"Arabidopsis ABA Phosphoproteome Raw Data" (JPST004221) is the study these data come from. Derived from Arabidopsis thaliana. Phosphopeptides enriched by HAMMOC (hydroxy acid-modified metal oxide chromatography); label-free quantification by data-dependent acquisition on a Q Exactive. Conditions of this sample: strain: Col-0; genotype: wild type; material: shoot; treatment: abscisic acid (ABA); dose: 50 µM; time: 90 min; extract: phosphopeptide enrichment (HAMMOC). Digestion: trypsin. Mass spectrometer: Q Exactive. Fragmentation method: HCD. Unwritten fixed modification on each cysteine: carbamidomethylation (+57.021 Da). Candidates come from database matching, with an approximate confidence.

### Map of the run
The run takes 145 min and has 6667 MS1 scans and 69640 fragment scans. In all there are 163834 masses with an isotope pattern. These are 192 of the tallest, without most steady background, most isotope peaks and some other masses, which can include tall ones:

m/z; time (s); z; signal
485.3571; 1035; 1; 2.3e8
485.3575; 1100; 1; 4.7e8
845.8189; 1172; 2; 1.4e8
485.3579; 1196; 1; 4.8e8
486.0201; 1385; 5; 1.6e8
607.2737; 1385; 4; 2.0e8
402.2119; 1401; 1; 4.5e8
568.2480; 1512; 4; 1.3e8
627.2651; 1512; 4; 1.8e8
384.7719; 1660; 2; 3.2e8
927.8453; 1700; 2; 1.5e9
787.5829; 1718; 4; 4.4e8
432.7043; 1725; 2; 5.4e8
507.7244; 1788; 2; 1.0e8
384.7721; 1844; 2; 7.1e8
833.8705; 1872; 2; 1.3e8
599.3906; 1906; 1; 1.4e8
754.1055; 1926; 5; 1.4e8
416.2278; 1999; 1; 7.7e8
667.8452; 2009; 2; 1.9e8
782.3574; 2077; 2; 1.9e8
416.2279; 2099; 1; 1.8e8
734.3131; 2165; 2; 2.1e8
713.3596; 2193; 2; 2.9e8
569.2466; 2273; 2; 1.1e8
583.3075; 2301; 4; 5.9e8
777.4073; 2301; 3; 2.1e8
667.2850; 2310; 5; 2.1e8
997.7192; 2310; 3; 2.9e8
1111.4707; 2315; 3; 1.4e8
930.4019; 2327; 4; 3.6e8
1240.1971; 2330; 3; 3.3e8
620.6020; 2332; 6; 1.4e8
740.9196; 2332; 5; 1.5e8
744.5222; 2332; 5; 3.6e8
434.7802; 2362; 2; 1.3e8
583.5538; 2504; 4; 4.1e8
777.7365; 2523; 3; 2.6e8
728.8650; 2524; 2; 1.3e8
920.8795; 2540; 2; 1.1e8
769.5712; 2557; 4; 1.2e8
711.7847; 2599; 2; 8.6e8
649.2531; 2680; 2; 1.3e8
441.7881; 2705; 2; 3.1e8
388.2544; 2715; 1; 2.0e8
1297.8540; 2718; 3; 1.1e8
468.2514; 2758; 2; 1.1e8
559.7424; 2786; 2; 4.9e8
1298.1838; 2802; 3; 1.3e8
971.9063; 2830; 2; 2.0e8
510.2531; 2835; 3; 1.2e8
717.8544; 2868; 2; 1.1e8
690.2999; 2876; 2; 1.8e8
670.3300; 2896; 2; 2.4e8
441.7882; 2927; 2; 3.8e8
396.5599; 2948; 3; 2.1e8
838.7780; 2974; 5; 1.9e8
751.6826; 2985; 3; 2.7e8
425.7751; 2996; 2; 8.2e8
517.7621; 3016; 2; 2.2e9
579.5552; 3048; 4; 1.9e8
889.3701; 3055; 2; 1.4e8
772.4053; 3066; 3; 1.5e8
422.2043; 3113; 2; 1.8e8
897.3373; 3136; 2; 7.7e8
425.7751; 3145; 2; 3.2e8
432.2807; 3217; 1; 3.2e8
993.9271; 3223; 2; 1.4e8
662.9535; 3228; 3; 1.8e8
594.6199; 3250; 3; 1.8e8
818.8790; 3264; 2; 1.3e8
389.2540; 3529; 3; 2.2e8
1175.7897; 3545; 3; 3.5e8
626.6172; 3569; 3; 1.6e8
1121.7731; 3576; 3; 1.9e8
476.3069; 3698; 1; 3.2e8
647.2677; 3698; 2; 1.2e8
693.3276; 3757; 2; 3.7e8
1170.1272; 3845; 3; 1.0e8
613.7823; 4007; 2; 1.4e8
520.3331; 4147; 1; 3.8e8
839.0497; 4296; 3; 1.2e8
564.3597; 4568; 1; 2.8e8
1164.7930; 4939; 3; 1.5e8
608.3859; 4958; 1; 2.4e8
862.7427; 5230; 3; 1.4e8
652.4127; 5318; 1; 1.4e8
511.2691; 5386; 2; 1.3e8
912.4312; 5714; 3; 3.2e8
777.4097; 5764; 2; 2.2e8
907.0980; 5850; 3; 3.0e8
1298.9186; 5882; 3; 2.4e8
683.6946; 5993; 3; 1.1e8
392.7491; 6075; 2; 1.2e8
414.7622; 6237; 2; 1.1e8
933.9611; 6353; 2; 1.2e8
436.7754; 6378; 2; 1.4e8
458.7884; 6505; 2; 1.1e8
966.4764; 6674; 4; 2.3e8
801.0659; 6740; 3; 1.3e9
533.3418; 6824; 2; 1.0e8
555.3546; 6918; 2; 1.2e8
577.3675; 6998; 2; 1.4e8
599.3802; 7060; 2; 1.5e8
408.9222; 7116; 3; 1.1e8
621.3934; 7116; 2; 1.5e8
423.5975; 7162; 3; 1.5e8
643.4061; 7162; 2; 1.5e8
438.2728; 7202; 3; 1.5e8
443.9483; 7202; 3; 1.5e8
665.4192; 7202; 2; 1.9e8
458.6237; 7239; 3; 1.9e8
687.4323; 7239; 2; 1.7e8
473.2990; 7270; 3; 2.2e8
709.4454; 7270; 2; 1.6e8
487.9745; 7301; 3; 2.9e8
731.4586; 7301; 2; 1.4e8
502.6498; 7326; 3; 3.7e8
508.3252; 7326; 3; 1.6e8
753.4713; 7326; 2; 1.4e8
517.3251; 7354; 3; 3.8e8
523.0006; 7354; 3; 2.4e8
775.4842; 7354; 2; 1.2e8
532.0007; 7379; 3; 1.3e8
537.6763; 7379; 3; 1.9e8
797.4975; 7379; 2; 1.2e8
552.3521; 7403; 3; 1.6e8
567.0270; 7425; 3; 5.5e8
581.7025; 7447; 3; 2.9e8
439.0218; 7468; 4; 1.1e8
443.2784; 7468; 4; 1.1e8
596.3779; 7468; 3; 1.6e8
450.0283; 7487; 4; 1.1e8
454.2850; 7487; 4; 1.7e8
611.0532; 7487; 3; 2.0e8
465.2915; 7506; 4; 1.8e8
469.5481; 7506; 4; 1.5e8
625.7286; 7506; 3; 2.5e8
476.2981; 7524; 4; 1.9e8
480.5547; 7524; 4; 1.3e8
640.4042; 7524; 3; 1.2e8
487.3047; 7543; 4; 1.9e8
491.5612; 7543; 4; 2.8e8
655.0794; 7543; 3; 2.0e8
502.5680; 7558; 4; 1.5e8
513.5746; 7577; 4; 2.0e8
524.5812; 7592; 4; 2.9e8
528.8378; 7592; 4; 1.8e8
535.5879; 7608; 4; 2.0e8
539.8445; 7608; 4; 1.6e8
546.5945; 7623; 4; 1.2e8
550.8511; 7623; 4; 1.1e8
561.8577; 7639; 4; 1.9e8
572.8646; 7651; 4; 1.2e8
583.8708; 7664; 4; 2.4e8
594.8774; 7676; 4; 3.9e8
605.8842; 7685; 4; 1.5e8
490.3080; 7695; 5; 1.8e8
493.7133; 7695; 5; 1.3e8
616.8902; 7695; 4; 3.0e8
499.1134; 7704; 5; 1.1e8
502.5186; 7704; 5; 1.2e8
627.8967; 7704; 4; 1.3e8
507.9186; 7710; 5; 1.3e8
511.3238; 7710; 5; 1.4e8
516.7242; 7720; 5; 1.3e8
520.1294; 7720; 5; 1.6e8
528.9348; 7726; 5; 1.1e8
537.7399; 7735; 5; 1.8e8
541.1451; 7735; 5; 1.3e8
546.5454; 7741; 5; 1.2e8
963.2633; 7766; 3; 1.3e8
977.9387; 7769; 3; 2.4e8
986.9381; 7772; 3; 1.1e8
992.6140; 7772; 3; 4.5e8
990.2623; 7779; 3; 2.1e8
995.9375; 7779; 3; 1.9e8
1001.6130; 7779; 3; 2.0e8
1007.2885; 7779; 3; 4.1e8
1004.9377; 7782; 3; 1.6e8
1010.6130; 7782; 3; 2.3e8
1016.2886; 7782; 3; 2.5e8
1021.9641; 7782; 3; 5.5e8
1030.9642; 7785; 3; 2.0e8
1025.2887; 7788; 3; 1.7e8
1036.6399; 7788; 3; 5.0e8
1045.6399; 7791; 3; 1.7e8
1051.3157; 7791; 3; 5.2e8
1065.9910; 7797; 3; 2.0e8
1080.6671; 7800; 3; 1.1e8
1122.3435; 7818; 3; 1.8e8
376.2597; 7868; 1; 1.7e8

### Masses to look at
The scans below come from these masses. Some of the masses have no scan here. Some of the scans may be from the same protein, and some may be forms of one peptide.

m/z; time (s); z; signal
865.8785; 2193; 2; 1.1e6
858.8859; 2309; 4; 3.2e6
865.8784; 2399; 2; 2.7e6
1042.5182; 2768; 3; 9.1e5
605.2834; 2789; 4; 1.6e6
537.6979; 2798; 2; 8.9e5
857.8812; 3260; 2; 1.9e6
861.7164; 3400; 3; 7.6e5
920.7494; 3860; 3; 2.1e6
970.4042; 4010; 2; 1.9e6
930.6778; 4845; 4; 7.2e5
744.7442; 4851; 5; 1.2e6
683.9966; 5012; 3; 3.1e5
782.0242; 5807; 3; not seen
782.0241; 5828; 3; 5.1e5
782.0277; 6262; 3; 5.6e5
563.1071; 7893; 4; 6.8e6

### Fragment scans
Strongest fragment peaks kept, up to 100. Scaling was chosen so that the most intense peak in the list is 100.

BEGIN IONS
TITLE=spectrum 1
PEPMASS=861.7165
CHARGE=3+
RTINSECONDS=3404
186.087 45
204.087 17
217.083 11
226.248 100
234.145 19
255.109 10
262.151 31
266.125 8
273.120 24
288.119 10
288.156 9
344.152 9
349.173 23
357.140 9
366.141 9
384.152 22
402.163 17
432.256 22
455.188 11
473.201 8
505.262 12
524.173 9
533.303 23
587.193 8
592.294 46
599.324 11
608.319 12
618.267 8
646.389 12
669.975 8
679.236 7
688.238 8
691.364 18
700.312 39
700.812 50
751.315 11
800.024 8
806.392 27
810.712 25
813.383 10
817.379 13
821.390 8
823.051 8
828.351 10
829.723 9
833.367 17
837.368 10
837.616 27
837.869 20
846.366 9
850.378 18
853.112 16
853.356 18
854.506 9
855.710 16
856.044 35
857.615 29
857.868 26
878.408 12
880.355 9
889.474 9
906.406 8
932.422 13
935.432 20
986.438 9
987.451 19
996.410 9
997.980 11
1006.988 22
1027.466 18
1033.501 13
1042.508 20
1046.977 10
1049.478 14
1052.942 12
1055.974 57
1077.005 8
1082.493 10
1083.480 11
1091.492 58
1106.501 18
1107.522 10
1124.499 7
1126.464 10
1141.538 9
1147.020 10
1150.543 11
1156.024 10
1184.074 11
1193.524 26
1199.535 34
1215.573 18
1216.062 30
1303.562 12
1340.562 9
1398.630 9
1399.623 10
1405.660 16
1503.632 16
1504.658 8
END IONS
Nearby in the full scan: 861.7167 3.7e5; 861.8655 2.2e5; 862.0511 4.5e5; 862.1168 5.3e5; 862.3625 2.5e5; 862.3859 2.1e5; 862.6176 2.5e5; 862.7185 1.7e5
Interpreted peaks: 262.151 [y2]; 432.256 [y4]; 533.303 [y5]; 646.389 [y6]; 813.383 [y7]; 987.451 [y9]; 1303.562 [y12]; 1503.632 [y14]; 1027.466 [y20++]; 1055.974 [y21++]; 1091.492 [y22++]; 1156.024 [y23++]; 1199.535 [y24++]; 800.024 [y24+++]; 186.087 [b2]; 273.120 [b3]; 402.163 [b4]; 473.201 [b5]; 889.474 [y9-H3PO4]; 1405.660 [y14-H3PO4]; 821.390 [y16-H3PO4++]; 1006.988 [y21-H3PO4++]; 1046.977 [y21-H2O++]; 1042.508 [y22-H3PO4++]; 1082.493 [y22-H2O++]; 1147.020 [y23-H2O++]; 1150.543 [y24-H3PO4++]; 255.109 [b3-H2O]; 384.152 [b4-H2O]; 455.188 [b5-H2O]; 833.367 [b18-H2O++]; 855.710 [parent-H2O+++]; 856.044 [parent-NH3+++]; 288.119 [int SEA]
Proposed peptide: ANSEAGGSVAHVAESNDSSS(+79.97)LTGISR
Confidence in the match: 60%
Other candidates: ANSEAGGSVAHVAESNDS(+79.97)SSLTGISR, 25%; ANSEAGGSVAHVAESNDSS(+79.97)SLTGISR, 10%
Source protein: GYF domain-containing protein (At1g27430, F4HSW8)

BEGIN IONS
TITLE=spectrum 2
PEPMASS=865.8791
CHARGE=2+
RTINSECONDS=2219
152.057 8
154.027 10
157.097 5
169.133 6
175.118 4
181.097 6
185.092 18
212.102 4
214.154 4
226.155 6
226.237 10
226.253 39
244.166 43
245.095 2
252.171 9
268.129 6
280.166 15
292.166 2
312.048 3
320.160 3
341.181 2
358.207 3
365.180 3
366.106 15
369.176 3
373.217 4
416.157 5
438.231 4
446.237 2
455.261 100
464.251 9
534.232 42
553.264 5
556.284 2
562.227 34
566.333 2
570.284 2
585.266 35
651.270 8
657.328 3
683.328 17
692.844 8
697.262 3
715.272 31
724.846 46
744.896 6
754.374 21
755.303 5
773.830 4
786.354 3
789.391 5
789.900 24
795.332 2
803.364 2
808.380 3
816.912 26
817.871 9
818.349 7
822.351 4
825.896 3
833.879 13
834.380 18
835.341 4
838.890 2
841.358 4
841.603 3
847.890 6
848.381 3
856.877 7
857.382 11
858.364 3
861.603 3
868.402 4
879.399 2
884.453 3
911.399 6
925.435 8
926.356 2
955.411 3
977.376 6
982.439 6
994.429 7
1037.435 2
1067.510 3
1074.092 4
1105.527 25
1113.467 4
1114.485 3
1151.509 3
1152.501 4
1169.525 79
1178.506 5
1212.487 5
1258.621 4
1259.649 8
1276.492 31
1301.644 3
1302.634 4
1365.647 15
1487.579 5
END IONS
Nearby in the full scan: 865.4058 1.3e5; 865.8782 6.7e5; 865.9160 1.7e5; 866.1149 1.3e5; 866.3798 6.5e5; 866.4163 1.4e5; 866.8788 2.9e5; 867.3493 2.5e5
Interpreted peaks: 244.166 [y2]; 358.207 [y3]; 455.261 [y4]; 570.284 [y5]; 754.374 [y7]; 925.435 [y9]; 1169.525 [y11]; 585.266 [y11++]; 1365.647 [y13]; 683.328 [y13++]; 773.830 [y14++]; 185.092 [b2]; 366.106 [b3]; 562.227 [b5]; 977.376 [b9]; 1276.492 [b12]; 1487.579 [b14]; 226.155 [y2-H2O]; 341.181 [y3-NH3]; 438.231 [y4-NH3]; 553.264 [y5-NH3]; 1105.527 [y11-CH4SO]; 1151.509 [y11-H2O]; 1152.501 [y11-NH3]; 1301.644 [y13-CH4SO]; 724.846 [y14-H3PO4++]; 268.129 [b3-H3PO4]; 365.180 [b4-H3PO4]; 464.251 [b5-H3PO4]; 879.399 [b9-H3PO4]; 1178.506 [b12-H3PO4]; 1212.487 [b12-CH4SO]; 157.097 [a2]; 534.232 [a5]; 833.879 [parent-CH4SO++]; 856.877 [parent-H2O++]; 212.102 [int NP]; 245.095 [int PM(+15.99)]; 416.157 [int PM(+15.99)GN]; 834.380 [parent-CH4SO++ M+1]; 857.382 [parent-H2O++ M+1]
Proposed peptide: SPT(+79.97)PVPM(+15.99)GNPSDPNPK
Confidence in the match: 99%
Source protein: GYF domain-containing protein (At1g27430, F4HSW8)

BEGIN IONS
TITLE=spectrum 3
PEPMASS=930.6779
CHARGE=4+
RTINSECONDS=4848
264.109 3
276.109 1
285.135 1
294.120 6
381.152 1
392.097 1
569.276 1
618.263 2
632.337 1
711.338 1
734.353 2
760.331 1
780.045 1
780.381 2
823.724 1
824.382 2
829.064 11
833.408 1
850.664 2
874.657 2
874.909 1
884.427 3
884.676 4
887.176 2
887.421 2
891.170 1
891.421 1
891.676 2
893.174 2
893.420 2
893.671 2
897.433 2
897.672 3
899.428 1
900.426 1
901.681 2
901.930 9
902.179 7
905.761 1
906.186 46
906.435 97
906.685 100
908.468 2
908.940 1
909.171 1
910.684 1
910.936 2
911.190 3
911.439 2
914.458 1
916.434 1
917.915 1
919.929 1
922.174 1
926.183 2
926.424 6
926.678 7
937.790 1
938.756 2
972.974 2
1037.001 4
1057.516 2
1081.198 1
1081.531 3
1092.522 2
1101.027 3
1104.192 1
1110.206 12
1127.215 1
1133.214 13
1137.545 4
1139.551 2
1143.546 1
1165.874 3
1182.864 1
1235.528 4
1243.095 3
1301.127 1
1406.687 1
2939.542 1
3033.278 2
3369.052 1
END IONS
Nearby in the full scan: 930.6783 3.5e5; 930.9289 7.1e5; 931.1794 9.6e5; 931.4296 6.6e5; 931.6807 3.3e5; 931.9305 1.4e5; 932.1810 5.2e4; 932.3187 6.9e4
Interpreted peaks: 632.337 [y5]; 908.940 [y14++]; 972.974 [y15++]; 1037.001 [y16++]; 1101.027 [y17++]; 734.353 [y17+++]; 780.045 [y18+++]; 1243.095 [y19++]; 829.064 [y19+++]; 1057.516 [y25+++]; 1081.198 [y26+++]; 1110.206 [y27+++]; 392.097 [b3]; 1235.528 [b11]; 618.263 [b11++]; 760.331 [b13++]; 900.426 [y14-NH3++]; 1092.522 [y17-NH3++]; 294.120 [b3-H3PO4]; 381.152 [b4-H3PO4]; 1137.545 [b11-H3PO4]; 569.276 [b11-H3PO4++]; 711.338 [b13-H3PO4++]; 906.186 [parent-H3PO4++++]; 926.183 [parent-H2O++++]; 926.424 [parent-NH3++++]; 780.381 [y18+++ M+1]; 906.435 [parent-H3PO4++++ M+1]; 906.685 [parent-H3PO4++++ M+2]; 926.678 [parent-NH3++++ M+1]; 1081.531 [y26+++ M+1]
Proposed peptide: S(+79.97)HSSAGFRPLDFHQQQQRPHFEDQFSQLER
Confidence in the match: 70%
Other candidates: SHS(+79.97)SAGFRPLDFHQQQQRPHFEDQFSQLER, 20%
Source protein: GYF domain-containing protein (At1g27430, F4HSW8)

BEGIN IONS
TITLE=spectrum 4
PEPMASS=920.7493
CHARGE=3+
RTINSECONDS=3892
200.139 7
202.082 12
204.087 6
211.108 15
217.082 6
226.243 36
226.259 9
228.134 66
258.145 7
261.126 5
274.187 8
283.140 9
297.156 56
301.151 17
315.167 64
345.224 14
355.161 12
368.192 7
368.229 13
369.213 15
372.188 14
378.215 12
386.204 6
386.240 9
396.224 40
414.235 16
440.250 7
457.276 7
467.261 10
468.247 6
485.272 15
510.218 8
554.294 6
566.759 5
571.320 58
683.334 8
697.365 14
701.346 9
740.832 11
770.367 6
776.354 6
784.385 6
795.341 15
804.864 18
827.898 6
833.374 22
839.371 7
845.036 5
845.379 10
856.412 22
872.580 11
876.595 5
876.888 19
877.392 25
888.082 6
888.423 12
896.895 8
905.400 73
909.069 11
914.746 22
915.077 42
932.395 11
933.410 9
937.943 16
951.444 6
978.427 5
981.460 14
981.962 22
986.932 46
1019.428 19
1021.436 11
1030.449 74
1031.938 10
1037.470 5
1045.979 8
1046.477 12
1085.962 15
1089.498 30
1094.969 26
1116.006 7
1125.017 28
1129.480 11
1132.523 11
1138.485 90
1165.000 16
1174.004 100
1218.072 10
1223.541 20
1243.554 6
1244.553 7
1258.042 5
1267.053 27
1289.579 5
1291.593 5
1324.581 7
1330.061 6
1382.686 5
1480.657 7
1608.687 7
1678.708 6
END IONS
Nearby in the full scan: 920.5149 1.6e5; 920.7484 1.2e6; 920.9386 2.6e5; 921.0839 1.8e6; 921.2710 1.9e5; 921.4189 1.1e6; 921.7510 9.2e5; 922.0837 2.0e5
Interpreted peaks: 274.187 [y2]; 345.224 [y3]; 571.320 [y5]; 795.341 [y7]; 932.395 [y8]; 1019.428 [y9]; 510.218 [y9++]; 1132.523 [y10]; 566.759 [y10++]; 1480.657 [y13]; 740.832 [y13++]; 776.354 [y14++]; 804.864 [y15++]; 833.374 [y16++]; 876.888 [y17++]; 905.400 [y18++]; 986.932 [y19++]; 1030.449 [y20++]; 1094.969 [y21++]; 1138.485 [y22++]; 1174.004 [y23++]; 1223.541 [y24++]; 1267.053 [y25++]; 845.036 [y25+++]; 228.134 [b2]; 315.167 [b3]; 414.235 [b4]; 485.272 [b5]; 701.346 [b7]; 951.444 [b9]; 697.365 [y7-H3PO4]; 1243.554 [y11-NH3]; 1382.686 [y13-H3PO4]; 784.385 [y16-H3PO4++]; 827.898 [y17-H3PO4++]; 856.412 [y18-H3PO4++]; 896.895 [y18-NH3++]; 937.943 [y19-H3PO4++]; 978.427 [y19-NH3++]; 981.460 [y20-H3PO4++]; 1021.436 [y20-H2O++]; 1045.979 [y21-H3PO4++]; 1085.962 [y21-H2O++]; 1089.498 [y22-H3PO4++]; 1129.480 [y22-H2O++]; 1125.017 [y23-H3PO4++]; 1165.000 [y23-H2O++]; 1218.072 [y25-H3PO4++]; 1258.042 [y25-H2O++]; 211.108 [b2-NH3]; 297.156 [b3-H2O]; 396.224 [b4-H2O]; 467.261 [b5-H2O]; 468.247 [b5-NH3]; 554.294 [b6-H2O]; 683.334 [b7-H2O]; 770.367 [b8-H2O]; 1046.477 [b22-H3PO4++]; 200.139 [a2]; 386.240 [a4]; 457.276 [a5]; 888.082 [parent-H3PO4+++]; 914.746 [parent-H2O+++]; 915.077 [parent-NH3+++]; 202.082 [int NS]; 217.082 [int SE]; 258.145 [int SVA]; 283.140 [int NSV-H2O]; 301.151 [int NSV]; 372.188 [int NSVA]; 877.392 [y17++ M+1]; 888.423 [parent-H3PO4+++ M+1]; 981.962 [y20-H3PO4++ M+1]; 1244.553 [y11-NH3 M+1]
Proposed peptide: LNSVASESYGSGGAGYQLSHGS(+79.97)PEAVR
Confidence in the match: 99%
Source protein: GYF domain-containing protein (At1g27430, F4HSW8)

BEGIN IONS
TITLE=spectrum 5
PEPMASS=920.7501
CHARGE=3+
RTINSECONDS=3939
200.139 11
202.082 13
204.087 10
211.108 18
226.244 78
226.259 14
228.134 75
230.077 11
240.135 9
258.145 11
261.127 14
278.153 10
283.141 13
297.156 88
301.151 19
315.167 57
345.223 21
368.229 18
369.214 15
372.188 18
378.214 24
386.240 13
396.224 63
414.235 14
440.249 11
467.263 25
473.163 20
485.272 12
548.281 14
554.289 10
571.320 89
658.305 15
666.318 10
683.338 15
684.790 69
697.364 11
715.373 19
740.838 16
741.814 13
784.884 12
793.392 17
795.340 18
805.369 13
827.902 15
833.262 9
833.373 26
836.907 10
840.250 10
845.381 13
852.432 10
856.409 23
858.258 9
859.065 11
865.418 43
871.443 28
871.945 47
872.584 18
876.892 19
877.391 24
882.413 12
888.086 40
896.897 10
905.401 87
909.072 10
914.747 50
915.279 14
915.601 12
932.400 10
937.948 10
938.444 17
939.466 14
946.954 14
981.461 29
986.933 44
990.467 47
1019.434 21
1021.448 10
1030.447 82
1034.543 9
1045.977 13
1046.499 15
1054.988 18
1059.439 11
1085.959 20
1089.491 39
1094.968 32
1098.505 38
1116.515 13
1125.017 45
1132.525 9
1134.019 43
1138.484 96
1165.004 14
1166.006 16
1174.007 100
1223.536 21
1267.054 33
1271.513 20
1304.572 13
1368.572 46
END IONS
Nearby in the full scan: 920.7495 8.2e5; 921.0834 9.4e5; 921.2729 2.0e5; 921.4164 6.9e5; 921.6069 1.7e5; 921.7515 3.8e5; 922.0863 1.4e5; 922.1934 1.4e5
The same precursor as scan 4. Shared peaks include that scan's y18++, y19++, y20++, y21++, y22++, y23++, y24++ and y25++.
Interpreted peaks: 345.223 [y3]; 571.320 [y5]; 795.340 [y7]; 932.400 [y8]; 1019.434 [y9]; 1132.525 [y10]; 740.838 [y13++]; 833.373 [y16++]; 876.892 [y17++]; 905.401 [y18++]; 986.933 [y19++]; 1030.447 [y20++]; 1094.968 [y21++]; 1138.484 [y22++]; 1174.007 [y23++]; 1223.536 [y24++]; 1267.054 [y25++]; 228.134 [b2]; 315.167 [b3]; 414.235 [b4]; 485.272 [b5]; 697.364 [y7-H3PO4]; 1034.543 [y10-H3PO4]; 827.902 [y17-H3PO4++]; 856.409 [y18-H3PO4++]; 937.948 [y19-H3PO4++]; 981.461 [y20-H3PO4++]; 1021.448 [y20-H2O++]; 1045.977 [y21-H3PO4++]; 1085.959 [y21-H2O++]; 1089.491 [y22-H3PO4++]; 1125.017 [y23-H3PO4++]; 1165.004 [y23-H2O++]; 211.108 [b2-NH3]; 297.156 [b3-H2O]; 396.224 [b4-H2O]; 467.263 [b5-H2O]; 554.289 [b6-H2O]; 683.338 [b7-H2O]; 200.139 [a2]; 386.240 [a4]; 888.086 [parent-H3PO4+++]; 914.747 [parent-H2O+++]; 202.082 [int NS]; 240.135 [int SVA-H2O]; 258.145 [int SVA]; 283.141 [int NSV-H2O]; 301.151 [int NSV]; 372.188 [int NSVA]; 877.391 [y17++ M+1]; 938.444 [y19-H3PO4++ M+1]
Proposed peptide: LNSVASESYGSGGAGYQLSHGS(+79.97)PEAVR
Confidence in the match: 60%
Other candidates: LNSVASESYGSGGAGYQLS(+79.97)HGSPEAVR, 40%
Source protein: GYF domain-containing protein (At1g27430, F4HSW8)

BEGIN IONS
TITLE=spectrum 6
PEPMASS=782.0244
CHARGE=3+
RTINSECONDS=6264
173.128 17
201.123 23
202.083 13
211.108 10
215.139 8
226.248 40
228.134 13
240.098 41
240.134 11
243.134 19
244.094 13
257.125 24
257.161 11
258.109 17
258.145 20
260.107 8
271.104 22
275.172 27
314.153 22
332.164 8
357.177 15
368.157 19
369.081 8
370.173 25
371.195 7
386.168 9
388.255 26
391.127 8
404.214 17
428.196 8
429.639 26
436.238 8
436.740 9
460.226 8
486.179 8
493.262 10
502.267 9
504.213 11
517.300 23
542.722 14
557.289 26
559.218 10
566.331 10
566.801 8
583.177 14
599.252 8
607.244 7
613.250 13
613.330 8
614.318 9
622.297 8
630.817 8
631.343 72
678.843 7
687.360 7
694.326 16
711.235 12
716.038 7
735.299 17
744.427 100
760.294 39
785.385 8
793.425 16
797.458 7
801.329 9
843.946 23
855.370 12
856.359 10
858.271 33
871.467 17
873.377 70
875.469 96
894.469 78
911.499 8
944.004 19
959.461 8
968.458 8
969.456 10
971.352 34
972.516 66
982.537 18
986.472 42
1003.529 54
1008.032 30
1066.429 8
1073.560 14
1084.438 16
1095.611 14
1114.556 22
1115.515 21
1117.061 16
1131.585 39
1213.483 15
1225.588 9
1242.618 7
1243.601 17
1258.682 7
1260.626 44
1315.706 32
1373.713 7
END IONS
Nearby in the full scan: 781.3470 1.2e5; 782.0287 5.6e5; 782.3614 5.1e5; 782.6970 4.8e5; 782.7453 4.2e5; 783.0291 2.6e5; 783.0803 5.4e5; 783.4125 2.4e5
Interpreted peaks: 275.172 [y2]; 388.255 [y3]; 517.300 [y4]; 631.343 [y5]; 744.427 [y6]; 875.469 [y7]; 1003.529 [y8]; 502.267 [y8++]; 1131.585 [y9]; 1260.626 [y10]; 630.817 [y10++]; 1373.713 [y11]; 687.360 [y11++]; 202.083 [b2]; 369.081 [b3]; 583.177 [b5]; 711.235 [b6]; 858.271 [b7]; 971.352 [b8]; 1084.438 [b9]; 1213.483 [b10]; 257.161 [y2-H2O]; 258.145 [y2-NH3]; 613.330 [y5-H2O]; 614.318 [y5-NH3]; 493.262 [y8-H2O++]; 1114.556 [y9-NH3]; 557.289 [y9-H2O++]; 1242.618 [y10-H2O]; 1243.601 [y10-NH3]; 678.843 [y11-NH3++]; 271.104 [b3-H3PO4]; 370.173 [b4-H3PO4]; 760.294 [b7-H3PO4]; 873.377 [b8-H3PO4]; 986.472 [b9-H3PO4]; 1066.429 [b9-H2O]; 1115.515 [b10-H3PO4]; 215.139 [int LE-CO]; 228.134 [int LN]; 240.098 [int EQ-H2O]; 243.134 [int LE]; 244.094 [int DQ]; 257.125 [int QQ]; 258.109 [int EQ]; 260.107 [int QM]; 357.177 [int LNE]; 368.157 [int EQQ-H2O]; 371.195 [int LEQ]; 386.168 [int EQQ]; 391.127 [int DQM(+15.99)]; 504.213 [int DQM(+15.99)L]
Proposed peptide: SNS(+79.97)VDQM(+15.99)LLEQQMLNELQK
Confidence in the match: 70%
Other candidates: S(+79.97)NSVDQM(+15.99)LLEQQMLNELQK, 25%
Source protein: GYF domain-containing protein (At1g27430, F4HSW8)
Further peaks fit a co-eluting peptide: ISMAGVTTGNVGYLANAIHEVTK [z=3] - 201.123 [b2]; 332.164 [b3]; 460.226 [b5]; 797.458 [y7]; 911.499 [y8]; 982.537 [y9]; 1095.611 [y10]; 1258.682 [y11]; 1315.706 [y12]

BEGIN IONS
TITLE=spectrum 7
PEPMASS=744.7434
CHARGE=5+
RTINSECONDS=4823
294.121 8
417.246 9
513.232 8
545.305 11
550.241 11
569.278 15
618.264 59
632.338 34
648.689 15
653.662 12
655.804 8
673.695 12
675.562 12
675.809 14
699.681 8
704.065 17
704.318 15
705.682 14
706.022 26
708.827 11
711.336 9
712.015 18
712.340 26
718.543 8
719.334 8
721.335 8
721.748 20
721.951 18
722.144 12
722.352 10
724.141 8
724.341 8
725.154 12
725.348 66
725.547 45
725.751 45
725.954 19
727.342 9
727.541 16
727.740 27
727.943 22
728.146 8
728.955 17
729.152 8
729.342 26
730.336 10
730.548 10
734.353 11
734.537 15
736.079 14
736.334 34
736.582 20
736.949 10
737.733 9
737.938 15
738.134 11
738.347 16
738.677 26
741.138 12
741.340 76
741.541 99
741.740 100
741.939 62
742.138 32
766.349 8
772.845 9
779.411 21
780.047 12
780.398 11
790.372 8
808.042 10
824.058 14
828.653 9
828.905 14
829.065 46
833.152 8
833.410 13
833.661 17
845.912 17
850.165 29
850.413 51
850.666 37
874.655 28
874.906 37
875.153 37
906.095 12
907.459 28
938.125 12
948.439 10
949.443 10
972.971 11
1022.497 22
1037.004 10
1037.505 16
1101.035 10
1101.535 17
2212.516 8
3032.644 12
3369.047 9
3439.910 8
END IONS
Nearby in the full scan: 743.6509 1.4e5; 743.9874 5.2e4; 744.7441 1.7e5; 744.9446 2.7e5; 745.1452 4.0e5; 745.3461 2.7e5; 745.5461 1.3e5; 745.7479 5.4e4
Interpreted peaks: 417.246 [y3]; 545.305 [y4]; 632.338 [y5]; 779.411 [y6]; 907.459 [y7]; 1022.497 [y8]; 972.971 [y15++]; 1037.004 [y16++]; 1101.035 [y17++]; 734.353 [y17+++]; 780.047 [y18+++]; 829.065 [y19+++]; 618.264 [b11++]; 808.042 [b20+++]; 294.121 [b3-H3PO4]; 569.278 [b11-H3PO4++]; 711.336 [b13-H3PO4++]; 725.154 [parent-H3PO4^5]; 741.138 [parent-H2O^5]; 741.340 [parent-NH3^5]; 741.541 [parent-NH3^5 M+1]; 741.740 [parent-NH3^5 M+2]; 741.939 [parent-NH3^5 M+3]; 1037.505 [y16++ M+1]; 1101.535 [y17++ M+1]
Proposed peptide: S(+79.97)HSSAGFRPLDFHQQQQRPHFEDQFSQLER
Confidence in the match: 70%
Other candidates: SHS(+79.97)SAGFRPLDFHQQQQRPHFEDQFSQLER, 15%
Source protein: GYF domain-containing protein (At1g27430, F4HSW8)

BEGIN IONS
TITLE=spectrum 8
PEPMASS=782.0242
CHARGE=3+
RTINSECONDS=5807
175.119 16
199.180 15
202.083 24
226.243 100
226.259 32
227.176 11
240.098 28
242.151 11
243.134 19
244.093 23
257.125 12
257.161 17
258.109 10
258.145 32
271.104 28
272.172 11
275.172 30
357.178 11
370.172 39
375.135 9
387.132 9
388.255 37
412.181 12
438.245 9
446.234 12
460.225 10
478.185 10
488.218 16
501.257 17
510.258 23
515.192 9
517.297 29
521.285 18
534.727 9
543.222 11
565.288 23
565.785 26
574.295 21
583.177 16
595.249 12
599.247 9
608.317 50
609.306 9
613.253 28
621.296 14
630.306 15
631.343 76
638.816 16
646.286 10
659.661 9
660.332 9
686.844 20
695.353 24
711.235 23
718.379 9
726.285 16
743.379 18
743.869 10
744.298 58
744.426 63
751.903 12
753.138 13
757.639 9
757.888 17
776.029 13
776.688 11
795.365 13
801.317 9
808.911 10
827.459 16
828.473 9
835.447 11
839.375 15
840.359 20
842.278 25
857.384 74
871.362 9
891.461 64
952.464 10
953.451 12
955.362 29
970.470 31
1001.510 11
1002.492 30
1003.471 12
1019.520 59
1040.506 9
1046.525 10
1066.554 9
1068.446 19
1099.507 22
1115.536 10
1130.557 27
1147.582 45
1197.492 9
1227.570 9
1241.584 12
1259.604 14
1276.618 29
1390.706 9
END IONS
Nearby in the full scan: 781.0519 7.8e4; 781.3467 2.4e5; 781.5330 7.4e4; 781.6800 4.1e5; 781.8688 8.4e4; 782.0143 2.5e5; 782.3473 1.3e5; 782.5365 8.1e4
Interpreted peaks: 275.172 [y2]; 388.255 [y3]; 517.297 [y4]; 631.343 [y5]; 744.426 [y6]; 891.461 [y7]; 446.234 [y7++]; 1019.520 [y8]; 510.258 [y8++]; 1147.582 [y9]; 574.295 [y9++]; 1276.618 [y10]; 638.816 [y10++]; 695.353 [y11++]; 751.903 [y12++]; 202.083 [b2]; 583.177 [b5]; 711.235 [b6]; 842.278 [b7]; 955.362 [b8]; 1068.446 [b9]; 1197.492 [b10]; 257.161 [y2-H2O]; 258.145 [y2-NH3]; 827.459 [y7-CH4SO]; 1001.510 [y8-H2O]; 1002.492 [y8-NH3]; 501.257 [y8-H2O++]; 1130.557 [y9-NH3]; 565.288 [y9-H2O++]; 565.785 [y9-NH3++]; 1259.604 [y10-NH3]; 630.306 [y10-NH3++]; 686.844 [y11-NH3++]; 743.379 [y12-NH3++]; 808.911 [y13-NH3++]; 271.104 [b3-H3PO4]; 370.172 [b4-H3PO4]; 613.253 [b6-H3PO4]; 744.298 [b7-H3PO4]; 857.384 [b8-H3PO4]; 970.470 [b9-H3PO4]; 1099.507 [b10-H3PO4]; 1227.570 [b11-H3PO4]; 776.029 [parent-H2O+++]; 199.180 [int LL-CO]; 227.176 [int LL]; 240.098 [int EQ-H2O]; 242.151 [int LQ]; 243.134 [int LE]; 244.093 [int DQ]; 257.125 [int QQ]; 258.109 [int EQ]; 357.178 [int LNE]; 375.135 [int DQM]; 488.218 [int DQML]
Proposed peptide: SNS(+79.97)VDQMLLEQQM(+15.99)LNELQK
Confidence in the match: 80%
Other candidates: S(+79.97)NSVDQMLLEQQM(+15.99)LNELQK, 20%
Source protein: GYF domain-containing protein (At1g27430, F4HSW8)

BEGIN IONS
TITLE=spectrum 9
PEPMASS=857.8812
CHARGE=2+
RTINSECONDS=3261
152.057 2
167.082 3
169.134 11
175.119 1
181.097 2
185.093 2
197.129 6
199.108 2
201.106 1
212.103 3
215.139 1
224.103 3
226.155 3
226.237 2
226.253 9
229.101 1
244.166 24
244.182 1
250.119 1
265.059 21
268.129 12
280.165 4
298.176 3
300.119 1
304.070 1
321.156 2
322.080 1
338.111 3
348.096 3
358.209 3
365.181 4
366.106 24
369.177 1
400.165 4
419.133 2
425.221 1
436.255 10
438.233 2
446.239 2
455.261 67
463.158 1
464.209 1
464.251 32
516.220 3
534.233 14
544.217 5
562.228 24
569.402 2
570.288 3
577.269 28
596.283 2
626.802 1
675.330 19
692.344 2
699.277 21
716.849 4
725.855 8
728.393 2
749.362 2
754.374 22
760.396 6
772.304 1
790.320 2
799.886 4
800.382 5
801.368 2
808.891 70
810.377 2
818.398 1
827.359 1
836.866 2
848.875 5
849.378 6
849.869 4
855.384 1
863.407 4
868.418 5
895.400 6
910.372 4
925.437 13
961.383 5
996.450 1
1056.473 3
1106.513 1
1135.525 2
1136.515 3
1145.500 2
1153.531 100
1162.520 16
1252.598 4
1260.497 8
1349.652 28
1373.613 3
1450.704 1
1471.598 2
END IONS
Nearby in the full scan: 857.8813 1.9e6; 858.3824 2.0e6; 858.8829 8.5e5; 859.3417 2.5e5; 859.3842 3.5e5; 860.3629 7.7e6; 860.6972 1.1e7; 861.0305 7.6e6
Against scan 2, this peptide measures about 16.00 Da lighter. Shared peaks include that scan's b3, b5, y2, y3, y4, y5, y7 and y9. Shifted by that mass, divided by the ion's charge: scan 2's b9 to 961.383, b12 to 1260.497, b14 to 1471.598, y11 to 1153.531, y11++ to 577.269.
Interpreted peaks: 244.166 [y2]; 358.209 [y3]; 455.261 [y4]; 570.288 [y5]; 754.374 [y7]; 868.418 [y8]; 925.437 [y9]; 1056.473 [y10]; 1153.531 [y11]; 577.269 [y11++]; 1252.598 [y12]; 626.802 [y12++]; 1349.652 [y13]; 675.330 [y13++]; 1450.704 [y14]; 725.855 [y14++]; 265.059 [b2]; 366.106 [b3]; 463.158 [b4]; 562.228 [b5]; 790.320 [b7]; 961.383 [b9]; 1260.497 [b12]; 1471.598 [b14]; 226.155 [y2-H2O]; 438.233 [y4-NH3]; 1135.525 [y11-H2O]; 1136.515 [y11-NH3]; 716.849 [y14-H2O++]; 167.082 [b2-H3PO4]; 268.129 [b3-H3PO4]; 348.096 [b3-H2O]; 365.181 [b4-H3PO4]; 464.251 [b5-H3PO4]; 544.217 [b5-H2O]; 692.344 [b7-H3PO4]; 772.304 [b7-H2O]; 749.362 [b8-H3PO4]; 863.407 [b9-H3PO4]; 1162.520 [b12-H3PO4]; 1373.613 [b14-H3PO4]; 338.111 [a3]; 534.233 [a5]; 808.891 [parent-H3PO4++]; 848.875 [parent-H2O++]; 169.134 [int PV-CO]; 181.097 [int PT-H2O]; 185.093 [int PS]; 197.129 [int PV]; 199.108 [int PT]; 201.106 [int PM-CO]; 212.103 [int NP]; 229.101 [int PM]; 280.165 [int TPV-H2O]; 298.176 [int TPV]; 300.119 [int PSD]; 400.165 [int PMGN]; 425.221 [int PVPM]; 596.283 [int PVPMGN]; 849.378 [parent-H2O++ M+1]
Proposed peptide: S(+79.97)PTPVPMGNPSDPNPK
Confidence in the match: 99%
Source protein: GYF domain-containing protein (At1g27430, F4HSW8)

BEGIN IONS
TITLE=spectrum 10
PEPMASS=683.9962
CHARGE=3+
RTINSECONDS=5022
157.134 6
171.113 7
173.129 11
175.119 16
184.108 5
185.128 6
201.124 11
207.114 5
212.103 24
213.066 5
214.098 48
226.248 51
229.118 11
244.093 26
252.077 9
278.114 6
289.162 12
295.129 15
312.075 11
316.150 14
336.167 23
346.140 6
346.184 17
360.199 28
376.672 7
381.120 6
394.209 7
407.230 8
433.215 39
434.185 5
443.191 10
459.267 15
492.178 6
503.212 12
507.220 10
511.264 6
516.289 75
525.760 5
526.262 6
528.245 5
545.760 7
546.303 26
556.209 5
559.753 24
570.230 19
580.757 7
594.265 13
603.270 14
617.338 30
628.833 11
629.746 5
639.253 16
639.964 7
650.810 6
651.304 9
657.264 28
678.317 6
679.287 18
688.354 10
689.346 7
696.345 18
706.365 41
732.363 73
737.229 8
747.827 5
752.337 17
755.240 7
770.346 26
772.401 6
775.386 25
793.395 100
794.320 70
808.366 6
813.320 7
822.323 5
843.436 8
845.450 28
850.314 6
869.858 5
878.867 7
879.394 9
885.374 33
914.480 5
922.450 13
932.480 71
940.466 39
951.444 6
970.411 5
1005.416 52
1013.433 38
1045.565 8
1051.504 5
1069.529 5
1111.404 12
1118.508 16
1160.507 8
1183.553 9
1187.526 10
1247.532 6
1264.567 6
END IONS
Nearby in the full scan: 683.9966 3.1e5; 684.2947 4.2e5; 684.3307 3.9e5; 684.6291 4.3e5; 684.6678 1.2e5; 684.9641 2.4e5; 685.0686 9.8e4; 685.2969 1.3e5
Interpreted peaks: 175.119 [y1]; 289.162 [y2]; 346.184 [y3]; 433.215 [y4]; 546.303 [y5]; 617.338 [y6]; 732.363 [y7]; 845.450 [y8]; 932.480 [y9]; 1045.565 [y10]; 628.833 [y12++]; 679.287 [b5]; 794.320 [b6]; 1005.416 [b8]; 503.212 [b8++]; 1118.508 [b9]; 559.753 [b9++]; 603.270 [b10++]; 696.345 [b6-H3PO4]; 793.395 [b7-H3PO4]; 1187.526 [b10-H2O]; 594.265 [b10-H2O++]; 650.810 [b11-H2O++]; 651.304 [b11-NH3++]; 678.317 [parent-NH3+++]; 157.134 [int AL-CO]; 173.129 [int IS-CO]; 184.108 [int PN-CO]; 185.128 [int AL]; 201.124 [int IS]; 212.103 [int PN]; 229.118 [int ID]; 316.150 [int SLD]
Proposed peptide: RNS(+79.97)QIDPNISLDALSGNR
Confidence in the match: 99%
Source protein: GYF domain-containing protein (At1g27430, F4HSW8)

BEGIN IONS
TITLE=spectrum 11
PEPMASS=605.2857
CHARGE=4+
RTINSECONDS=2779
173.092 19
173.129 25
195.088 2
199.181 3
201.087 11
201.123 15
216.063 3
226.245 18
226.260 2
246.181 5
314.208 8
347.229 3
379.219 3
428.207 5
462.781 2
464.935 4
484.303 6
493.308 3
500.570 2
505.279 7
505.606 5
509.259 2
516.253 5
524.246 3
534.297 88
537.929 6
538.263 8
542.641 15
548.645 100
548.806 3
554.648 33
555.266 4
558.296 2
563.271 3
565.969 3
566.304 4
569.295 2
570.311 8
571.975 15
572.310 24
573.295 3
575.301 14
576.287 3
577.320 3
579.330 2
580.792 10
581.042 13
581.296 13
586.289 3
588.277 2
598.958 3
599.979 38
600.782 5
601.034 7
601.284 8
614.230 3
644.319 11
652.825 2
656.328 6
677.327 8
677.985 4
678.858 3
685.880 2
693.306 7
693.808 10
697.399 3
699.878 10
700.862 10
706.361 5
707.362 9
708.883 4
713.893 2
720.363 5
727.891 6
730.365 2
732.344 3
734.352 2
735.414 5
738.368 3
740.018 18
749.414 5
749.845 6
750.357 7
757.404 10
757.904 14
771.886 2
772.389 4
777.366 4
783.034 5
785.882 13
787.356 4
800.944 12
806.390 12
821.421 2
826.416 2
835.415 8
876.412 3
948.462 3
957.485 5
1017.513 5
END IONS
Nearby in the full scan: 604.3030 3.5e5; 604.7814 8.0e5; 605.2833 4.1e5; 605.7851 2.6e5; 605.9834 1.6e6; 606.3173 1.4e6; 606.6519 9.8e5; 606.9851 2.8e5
Interpreted peaks: 347.229 [y3]; 577.320 [y5]; 706.361 [y6]; 787.356 [y13++]; 677.985 [y17+++]; 740.018 [y19+++]; 555.266 [y19++++]; 783.034 [y20+++]; 201.087 [b2]; 524.246 [b5]; 732.344 [b7]; 588.277 [b11++]; 1017.513 [y9-H3PO4]; 509.259 [y9-H3PO4++]; 738.368 [y13-H3PO4++]; 173.092 [a2]; 580.792 [parent-H3PO4++++]; 600.782 [parent-H2O++++]; 601.034 [parent-NH3++++]; 581.042 [parent-H3PO4++++ M+1]; 581.296 [parent-H3PO4++++ M+2]; 601.284 [parent-NH3++++ M+1]
Proposed peptide: AESVHAHISDQKS(+79.97)ELEETSLK
Confidence in the match: 85%
Source protein: GYF domain-containing protein (At1g27430, F4HSW8)

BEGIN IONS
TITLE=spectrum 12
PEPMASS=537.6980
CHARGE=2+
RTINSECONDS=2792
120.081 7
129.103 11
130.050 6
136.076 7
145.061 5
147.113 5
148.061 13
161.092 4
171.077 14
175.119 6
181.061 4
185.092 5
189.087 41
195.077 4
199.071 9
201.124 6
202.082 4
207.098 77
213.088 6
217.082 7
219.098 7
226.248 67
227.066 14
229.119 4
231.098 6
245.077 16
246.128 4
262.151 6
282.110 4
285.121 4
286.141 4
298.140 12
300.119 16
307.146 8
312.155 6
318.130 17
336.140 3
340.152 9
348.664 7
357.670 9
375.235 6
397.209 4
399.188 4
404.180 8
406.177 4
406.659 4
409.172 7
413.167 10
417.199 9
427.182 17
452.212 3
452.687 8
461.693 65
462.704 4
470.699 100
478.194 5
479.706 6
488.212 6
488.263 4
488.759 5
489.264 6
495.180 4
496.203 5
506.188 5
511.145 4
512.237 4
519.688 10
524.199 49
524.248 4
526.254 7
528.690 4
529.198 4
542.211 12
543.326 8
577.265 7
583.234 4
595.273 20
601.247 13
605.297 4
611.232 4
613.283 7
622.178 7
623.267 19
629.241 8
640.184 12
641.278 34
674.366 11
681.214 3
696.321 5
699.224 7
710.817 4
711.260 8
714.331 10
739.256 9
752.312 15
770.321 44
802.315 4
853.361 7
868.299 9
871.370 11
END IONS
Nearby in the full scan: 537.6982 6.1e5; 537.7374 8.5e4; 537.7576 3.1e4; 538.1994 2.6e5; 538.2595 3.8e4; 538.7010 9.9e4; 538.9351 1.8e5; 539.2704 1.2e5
Interpreted peaks: 207.098 [y2]; 336.140 [y3]; 245.077 [b2]; 640.184 [b5]; 739.256 [b6]; 868.299 [b7]; 189.087 [y2-H2O]; 318.130 [y3-H2O]; 417.199 [y4-H2O]; 699.224 [y6-H2O]; 227.066 [b2-H2O]; 340.152 [b3-H2O]; 427.182 [b4-H3PO4]; 542.211 [b5-H3PO4]; 622.178 [b5-H2O]; 641.278 [b6-H3PO4]; 770.321 [b7-H3PO4]; 871.370 [b8-H3PO4]; 217.082 [a2]; 711.260 [a6]; 528.690 [parent-H2O++]; 511.145 [int DLS(+79.97)D]
Proposed peptide: EDLS(+79.97)DVETS
Confidence in the match: 99%
Source protein: Ribosome assembly factor mrt4 (RDP1, Q94AK8)

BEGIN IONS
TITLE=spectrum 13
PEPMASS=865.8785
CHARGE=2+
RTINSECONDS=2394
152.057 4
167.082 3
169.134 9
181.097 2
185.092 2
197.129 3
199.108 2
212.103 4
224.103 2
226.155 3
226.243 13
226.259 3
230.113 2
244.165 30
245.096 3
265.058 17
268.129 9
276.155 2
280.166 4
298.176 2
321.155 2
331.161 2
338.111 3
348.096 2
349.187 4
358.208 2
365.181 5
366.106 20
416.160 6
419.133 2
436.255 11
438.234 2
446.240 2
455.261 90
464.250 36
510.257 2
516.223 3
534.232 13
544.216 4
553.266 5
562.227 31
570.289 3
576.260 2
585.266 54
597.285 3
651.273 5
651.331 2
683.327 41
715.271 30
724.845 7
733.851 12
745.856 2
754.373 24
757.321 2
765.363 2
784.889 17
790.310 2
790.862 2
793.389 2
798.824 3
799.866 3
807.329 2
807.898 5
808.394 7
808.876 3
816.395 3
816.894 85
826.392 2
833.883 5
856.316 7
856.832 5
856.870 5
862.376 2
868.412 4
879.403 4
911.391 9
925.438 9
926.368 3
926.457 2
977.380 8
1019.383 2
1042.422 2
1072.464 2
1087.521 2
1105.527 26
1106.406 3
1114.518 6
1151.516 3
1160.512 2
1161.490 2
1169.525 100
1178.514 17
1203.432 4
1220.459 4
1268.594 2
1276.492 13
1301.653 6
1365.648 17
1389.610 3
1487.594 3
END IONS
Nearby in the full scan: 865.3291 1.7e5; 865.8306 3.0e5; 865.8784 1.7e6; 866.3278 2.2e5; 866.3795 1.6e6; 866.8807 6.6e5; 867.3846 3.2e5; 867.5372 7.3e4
Same precursor as scan 2, but 3 min later. A modification may sit on another residue here, which would move the fragments between the two sites. Recurring here: scan 2's y4, y5, y7, y9, y11, y11++, y13 and y13++.
Interpreted peaks: 244.165 [y2]; 358.208 [y3]; 455.261 [y4]; 570.289 [y5]; 754.373 [y7]; 868.412 [y8]; 925.438 [y9]; 1072.464 [y10]; 1169.525 [y11]; 585.266 [y11++]; 1268.594 [y12]; 1365.648 [y13]; 683.327 [y13++]; 733.851 [y14++]; 265.058 [b2]; 366.106 [b3]; 562.227 [b5]; 977.380 [b9]; 1276.492 [b12]; 1487.594 [b14]; 226.155 [y2-H2O]; 438.234 [y4-NH3]; 553.266 [y5-NH3]; 1105.527 [y11-CH4SO]; 1151.516 [y11-H2O]; 576.260 [y11-H2O++]; 1301.653 [y13-CH4SO]; 651.331 [y13-CH4SO++]; 724.845 [y14-H2O++]; 167.082 [b2-H3PO4]; 268.129 [b3-H3PO4]; 348.096 [b3-H2O]; 365.181 [b4-H3PO4]; 464.250 [b5-H3PO4]; 544.216 [b5-H2O]; 765.363 [b8-H3PO4]; 879.403 [b9-H3PO4]; 1178.514 [b12-H3PO4]; 1389.610 [b14-H3PO4]; 338.111 [a3]; 534.232 [a5]; 816.894 [parent-H3PO4++]; 833.883 [parent-CH4SO++]; 856.870 [parent-H2O++]; 169.134 [int PV-CO]; 181.097 [int PT-H2O]; 185.092 [int PS]; 197.129 [int PV]; 199.108 [int PT]; 212.103 [int NP]; 245.096 [int PM(+15.99)]; 280.166 [int TPV-H2O]; 298.176 [int TPV]; 416.160 [int PM(+15.99)GN]
Proposed peptide: S(+79.97)PTPVPM(+15.99)GNPSDPNPK
Confidence in the match: 95%
Source protein: GYF domain-containing protein (At1g27430, F4HSW8)

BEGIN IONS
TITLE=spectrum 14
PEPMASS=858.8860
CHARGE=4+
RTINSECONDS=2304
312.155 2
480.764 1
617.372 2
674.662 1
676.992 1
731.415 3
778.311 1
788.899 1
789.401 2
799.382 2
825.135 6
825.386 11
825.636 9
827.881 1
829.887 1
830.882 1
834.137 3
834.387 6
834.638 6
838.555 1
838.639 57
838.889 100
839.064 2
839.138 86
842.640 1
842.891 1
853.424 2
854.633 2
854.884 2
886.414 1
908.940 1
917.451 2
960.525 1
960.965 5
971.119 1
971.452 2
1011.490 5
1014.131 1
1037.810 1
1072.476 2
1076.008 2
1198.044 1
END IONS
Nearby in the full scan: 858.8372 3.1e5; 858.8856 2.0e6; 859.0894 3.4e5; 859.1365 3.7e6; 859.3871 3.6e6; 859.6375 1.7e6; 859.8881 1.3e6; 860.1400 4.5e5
Interpreted peaks: -
Proposed peptide: unknown

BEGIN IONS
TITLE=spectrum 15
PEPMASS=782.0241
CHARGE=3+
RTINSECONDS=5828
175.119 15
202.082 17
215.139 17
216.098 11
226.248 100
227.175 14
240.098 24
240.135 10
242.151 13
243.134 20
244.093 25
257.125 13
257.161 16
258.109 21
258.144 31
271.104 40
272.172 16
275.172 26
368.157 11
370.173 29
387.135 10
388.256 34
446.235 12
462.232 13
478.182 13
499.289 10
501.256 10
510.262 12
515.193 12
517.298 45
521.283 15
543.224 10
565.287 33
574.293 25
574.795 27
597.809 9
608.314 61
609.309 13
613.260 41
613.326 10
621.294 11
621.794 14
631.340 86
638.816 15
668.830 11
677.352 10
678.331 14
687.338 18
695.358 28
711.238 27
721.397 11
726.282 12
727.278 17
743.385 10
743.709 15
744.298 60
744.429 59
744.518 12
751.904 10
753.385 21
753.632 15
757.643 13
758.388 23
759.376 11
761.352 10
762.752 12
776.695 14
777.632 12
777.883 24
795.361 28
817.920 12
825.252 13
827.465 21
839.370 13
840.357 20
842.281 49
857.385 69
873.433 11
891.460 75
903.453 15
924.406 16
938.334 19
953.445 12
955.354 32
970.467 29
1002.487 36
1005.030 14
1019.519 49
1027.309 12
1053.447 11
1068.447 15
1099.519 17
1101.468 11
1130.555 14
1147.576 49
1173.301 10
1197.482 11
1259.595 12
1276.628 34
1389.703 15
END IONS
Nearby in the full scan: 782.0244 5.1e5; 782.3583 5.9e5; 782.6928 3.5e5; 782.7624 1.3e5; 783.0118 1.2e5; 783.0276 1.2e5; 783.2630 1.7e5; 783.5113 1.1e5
Interpreted peaks: 275.172 [y2]; 388.256 [y3]; 517.298 [y4]; 631.340 [y5]; 744.429 [y6]; 891.460 [y7]; 446.235 [y7++]; 1019.519 [y8]; 510.262 [y8++]; 1147.576 [y9]; 574.293 [y9++]; 1276.628 [y10]; 638.816 [y10++]; 1389.703 [y11]; 695.358 [y11++]; 751.904 [y12++]; 202.082 [b2]; 711.238 [b6]; 842.281 [b7]; 955.354 [b8]; 1068.447 [b9]; 1197.482 [b10]; 257.161 [y2-H2O]; 258.144 [y2-NH3]; 499.289 [y4-H2O]; 613.326 [y5-H2O]; 827.465 [y7-CH4SO]; 1002.487 [y8-NH3]; 501.256 [y8-H2O++]; 1130.555 [y9-NH3]; 565.287 [y9-H2O++]; 1259.595 [y10-NH3]; 743.385 [y12-NH3++]; 271.104 [b3-H3PO4]; 370.173 [b4-H3PO4]; 613.260 [b6-H3PO4]; 744.298 [b7-H3PO4]; 825.252 [b7-NH3]; 857.385 [b8-H3PO4]; 938.334 [b8-NH3]; 970.467 [b9-H3PO4]; 1099.519 [b10-H3PO4]; 215.139 [int LE-CO]; 216.098 [int DQ-CO]; 227.175 [int LL]; 240.098 [int EQ-H2O]; 242.151 [int LQ]; 243.134 [int LE]; 244.093 [int DQ]; 257.125 [int QQ]; 258.109 [int EQ]; 574.795 [y9++ M+1]
Proposed peptide: SNS(+79.97)VDQMLLEQQM(+15.99)LNELQK
Confidence in the match: 60%
Other candidates: S(+79.97)NSVDQMLLEQQM(+15.99)LNELQK, 40%
Source protein: GYF domain-containing protein (At1g27430, F4HSW8)

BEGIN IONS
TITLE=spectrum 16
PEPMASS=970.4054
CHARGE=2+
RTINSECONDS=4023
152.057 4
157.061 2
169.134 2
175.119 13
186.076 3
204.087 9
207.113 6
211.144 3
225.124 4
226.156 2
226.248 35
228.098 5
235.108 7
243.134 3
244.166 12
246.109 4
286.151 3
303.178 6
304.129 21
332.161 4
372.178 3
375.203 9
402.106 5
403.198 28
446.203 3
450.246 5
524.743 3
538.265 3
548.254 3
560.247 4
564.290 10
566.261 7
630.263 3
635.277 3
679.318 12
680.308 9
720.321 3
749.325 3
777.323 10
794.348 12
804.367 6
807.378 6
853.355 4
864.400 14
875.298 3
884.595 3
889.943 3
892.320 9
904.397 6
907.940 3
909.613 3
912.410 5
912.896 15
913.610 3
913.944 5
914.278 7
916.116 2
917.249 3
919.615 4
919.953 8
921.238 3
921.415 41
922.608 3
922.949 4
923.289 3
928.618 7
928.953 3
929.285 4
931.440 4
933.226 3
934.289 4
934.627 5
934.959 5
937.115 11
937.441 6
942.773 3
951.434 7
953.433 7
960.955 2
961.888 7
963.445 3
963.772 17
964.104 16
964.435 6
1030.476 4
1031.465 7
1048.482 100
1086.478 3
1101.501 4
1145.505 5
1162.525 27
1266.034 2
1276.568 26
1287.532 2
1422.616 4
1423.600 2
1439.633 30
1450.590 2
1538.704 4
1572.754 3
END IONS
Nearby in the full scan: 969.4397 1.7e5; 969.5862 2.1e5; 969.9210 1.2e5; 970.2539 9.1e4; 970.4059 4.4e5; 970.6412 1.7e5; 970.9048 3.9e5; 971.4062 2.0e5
Interpreted peaks: 175.119 [y1]; 303.178 [y2]; 450.246 [y3]; 564.290 [y4]; 679.318 [y5]; 807.378 [y6]; 864.400 [y7]; 951.434 [y8]; 1048.482 [y9]; 524.743 [y9++]; 1162.525 [y10]; 1276.568 [y11]; 1439.633 [y12]; 720.321 [y12++]; 1538.704 [y13]; 853.355 [y14++]; 235.108 [b2]; 402.106 [b3]; 892.320 [b7]; 286.151 [y2-NH3]; 1030.476 [y9-H2O]; 1031.465 [y9-NH3]; 1145.505 [y10-NH3]; 1422.616 [y12-NH3]; 804.367 [y14-H3PO4++]; 304.129 [b3-H3PO4]; 403.198 [b4-H3PO4]; 566.261 [b5-H3PO4]; 680.308 [b6-H3PO4]; 794.348 [b7-H3PO4]; 875.298 [b7-NH3]; 207.113 [a2]; 921.415 [parent-H3PO4++]; 961.888 [parent-NH3++]
Proposed peptide: SFS(+79.97)VYNNPSGQDNFQR
Confidence in the match: 99%
Source protein: GYF domain-containing protein (At1g27430, F4HSW8)

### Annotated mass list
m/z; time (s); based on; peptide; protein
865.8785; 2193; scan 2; SPT(+79.97)PVPM(+15.99)GNPSDPNPK; GYF domain-containing protein (F4HSW8)
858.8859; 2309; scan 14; unlabelled; -
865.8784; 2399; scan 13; S(+79.97)PTPVPM(+15.99)GNPSDPNPK; GYF domain-containing protein (F4HSW8)
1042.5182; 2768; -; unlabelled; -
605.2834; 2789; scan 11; AESVHAHISDQKS(+79.97)ELEETSLK; GYF domain-containing protein (F4HSW8)
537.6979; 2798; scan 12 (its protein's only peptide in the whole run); EDLS(+79.97)DVETS; RDP1 (rests on one peptide)
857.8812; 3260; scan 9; S(+79.97)PTPVPMGNPSDPNPK; GYF domain-containing protein (F4HSW8)
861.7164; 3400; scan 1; ANSEAGGSVAHVAESNDSSS(+79.97)LTGISR (site uncertain); GYF domain-containing protein (F4HSW8)
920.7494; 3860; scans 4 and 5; LNSVASESYGSGGAGYQLSHGS(+79.97)PEAVR; GYF domain-containing protein (F4HSW8)
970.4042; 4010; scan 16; SFS(+79.97)VYNNPSGQDNFQR; GYF domain-containing protein (F4HSW8)
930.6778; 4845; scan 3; S(+79.97)HSSAGFRPLDFHQQQQRPHFEDQFSQLER (site uncertain); GYF domain-containing protein (F4HSW8)
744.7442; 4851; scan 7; S(+79.97)HSSAGFRPLDFHQQQQRPHFEDQFSQLER (site uncertain); GYF domain-containing protein (F4HSW8)
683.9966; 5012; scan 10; RNS(+79.97)QIDPNISLDALSGNR; GYF domain-containing protein (F4HSW8)
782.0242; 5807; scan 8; SNS(+79.97)VDQMLLEQQM(+15.99)LNELQK (site uncertain); GYF domain-containing protein (F4HSW8)
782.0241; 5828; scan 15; SNS(+79.97)VDQMLLEQQM(+15.99)LNELQK (site uncertain); GYF domain-containing protein (F4HSW8)
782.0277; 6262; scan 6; SNS(+79.97)VDQM(+15.99)LLEQQMLNELQK (site uncertain); GYF domain-containing protein (F4HSW8)
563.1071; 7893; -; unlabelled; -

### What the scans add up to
- Scans 1, 2, 3, 4, 5, 6, 7, 8, 9, 10, 11, 13, 15 and 16: 8 peptides of GYF domain-containing protein (At1g27430, F4HSW8). These scans cover residues 50-65, 405-431, 535-597, 720-737, 863-881 and 1003-1032 of its 1492 residues.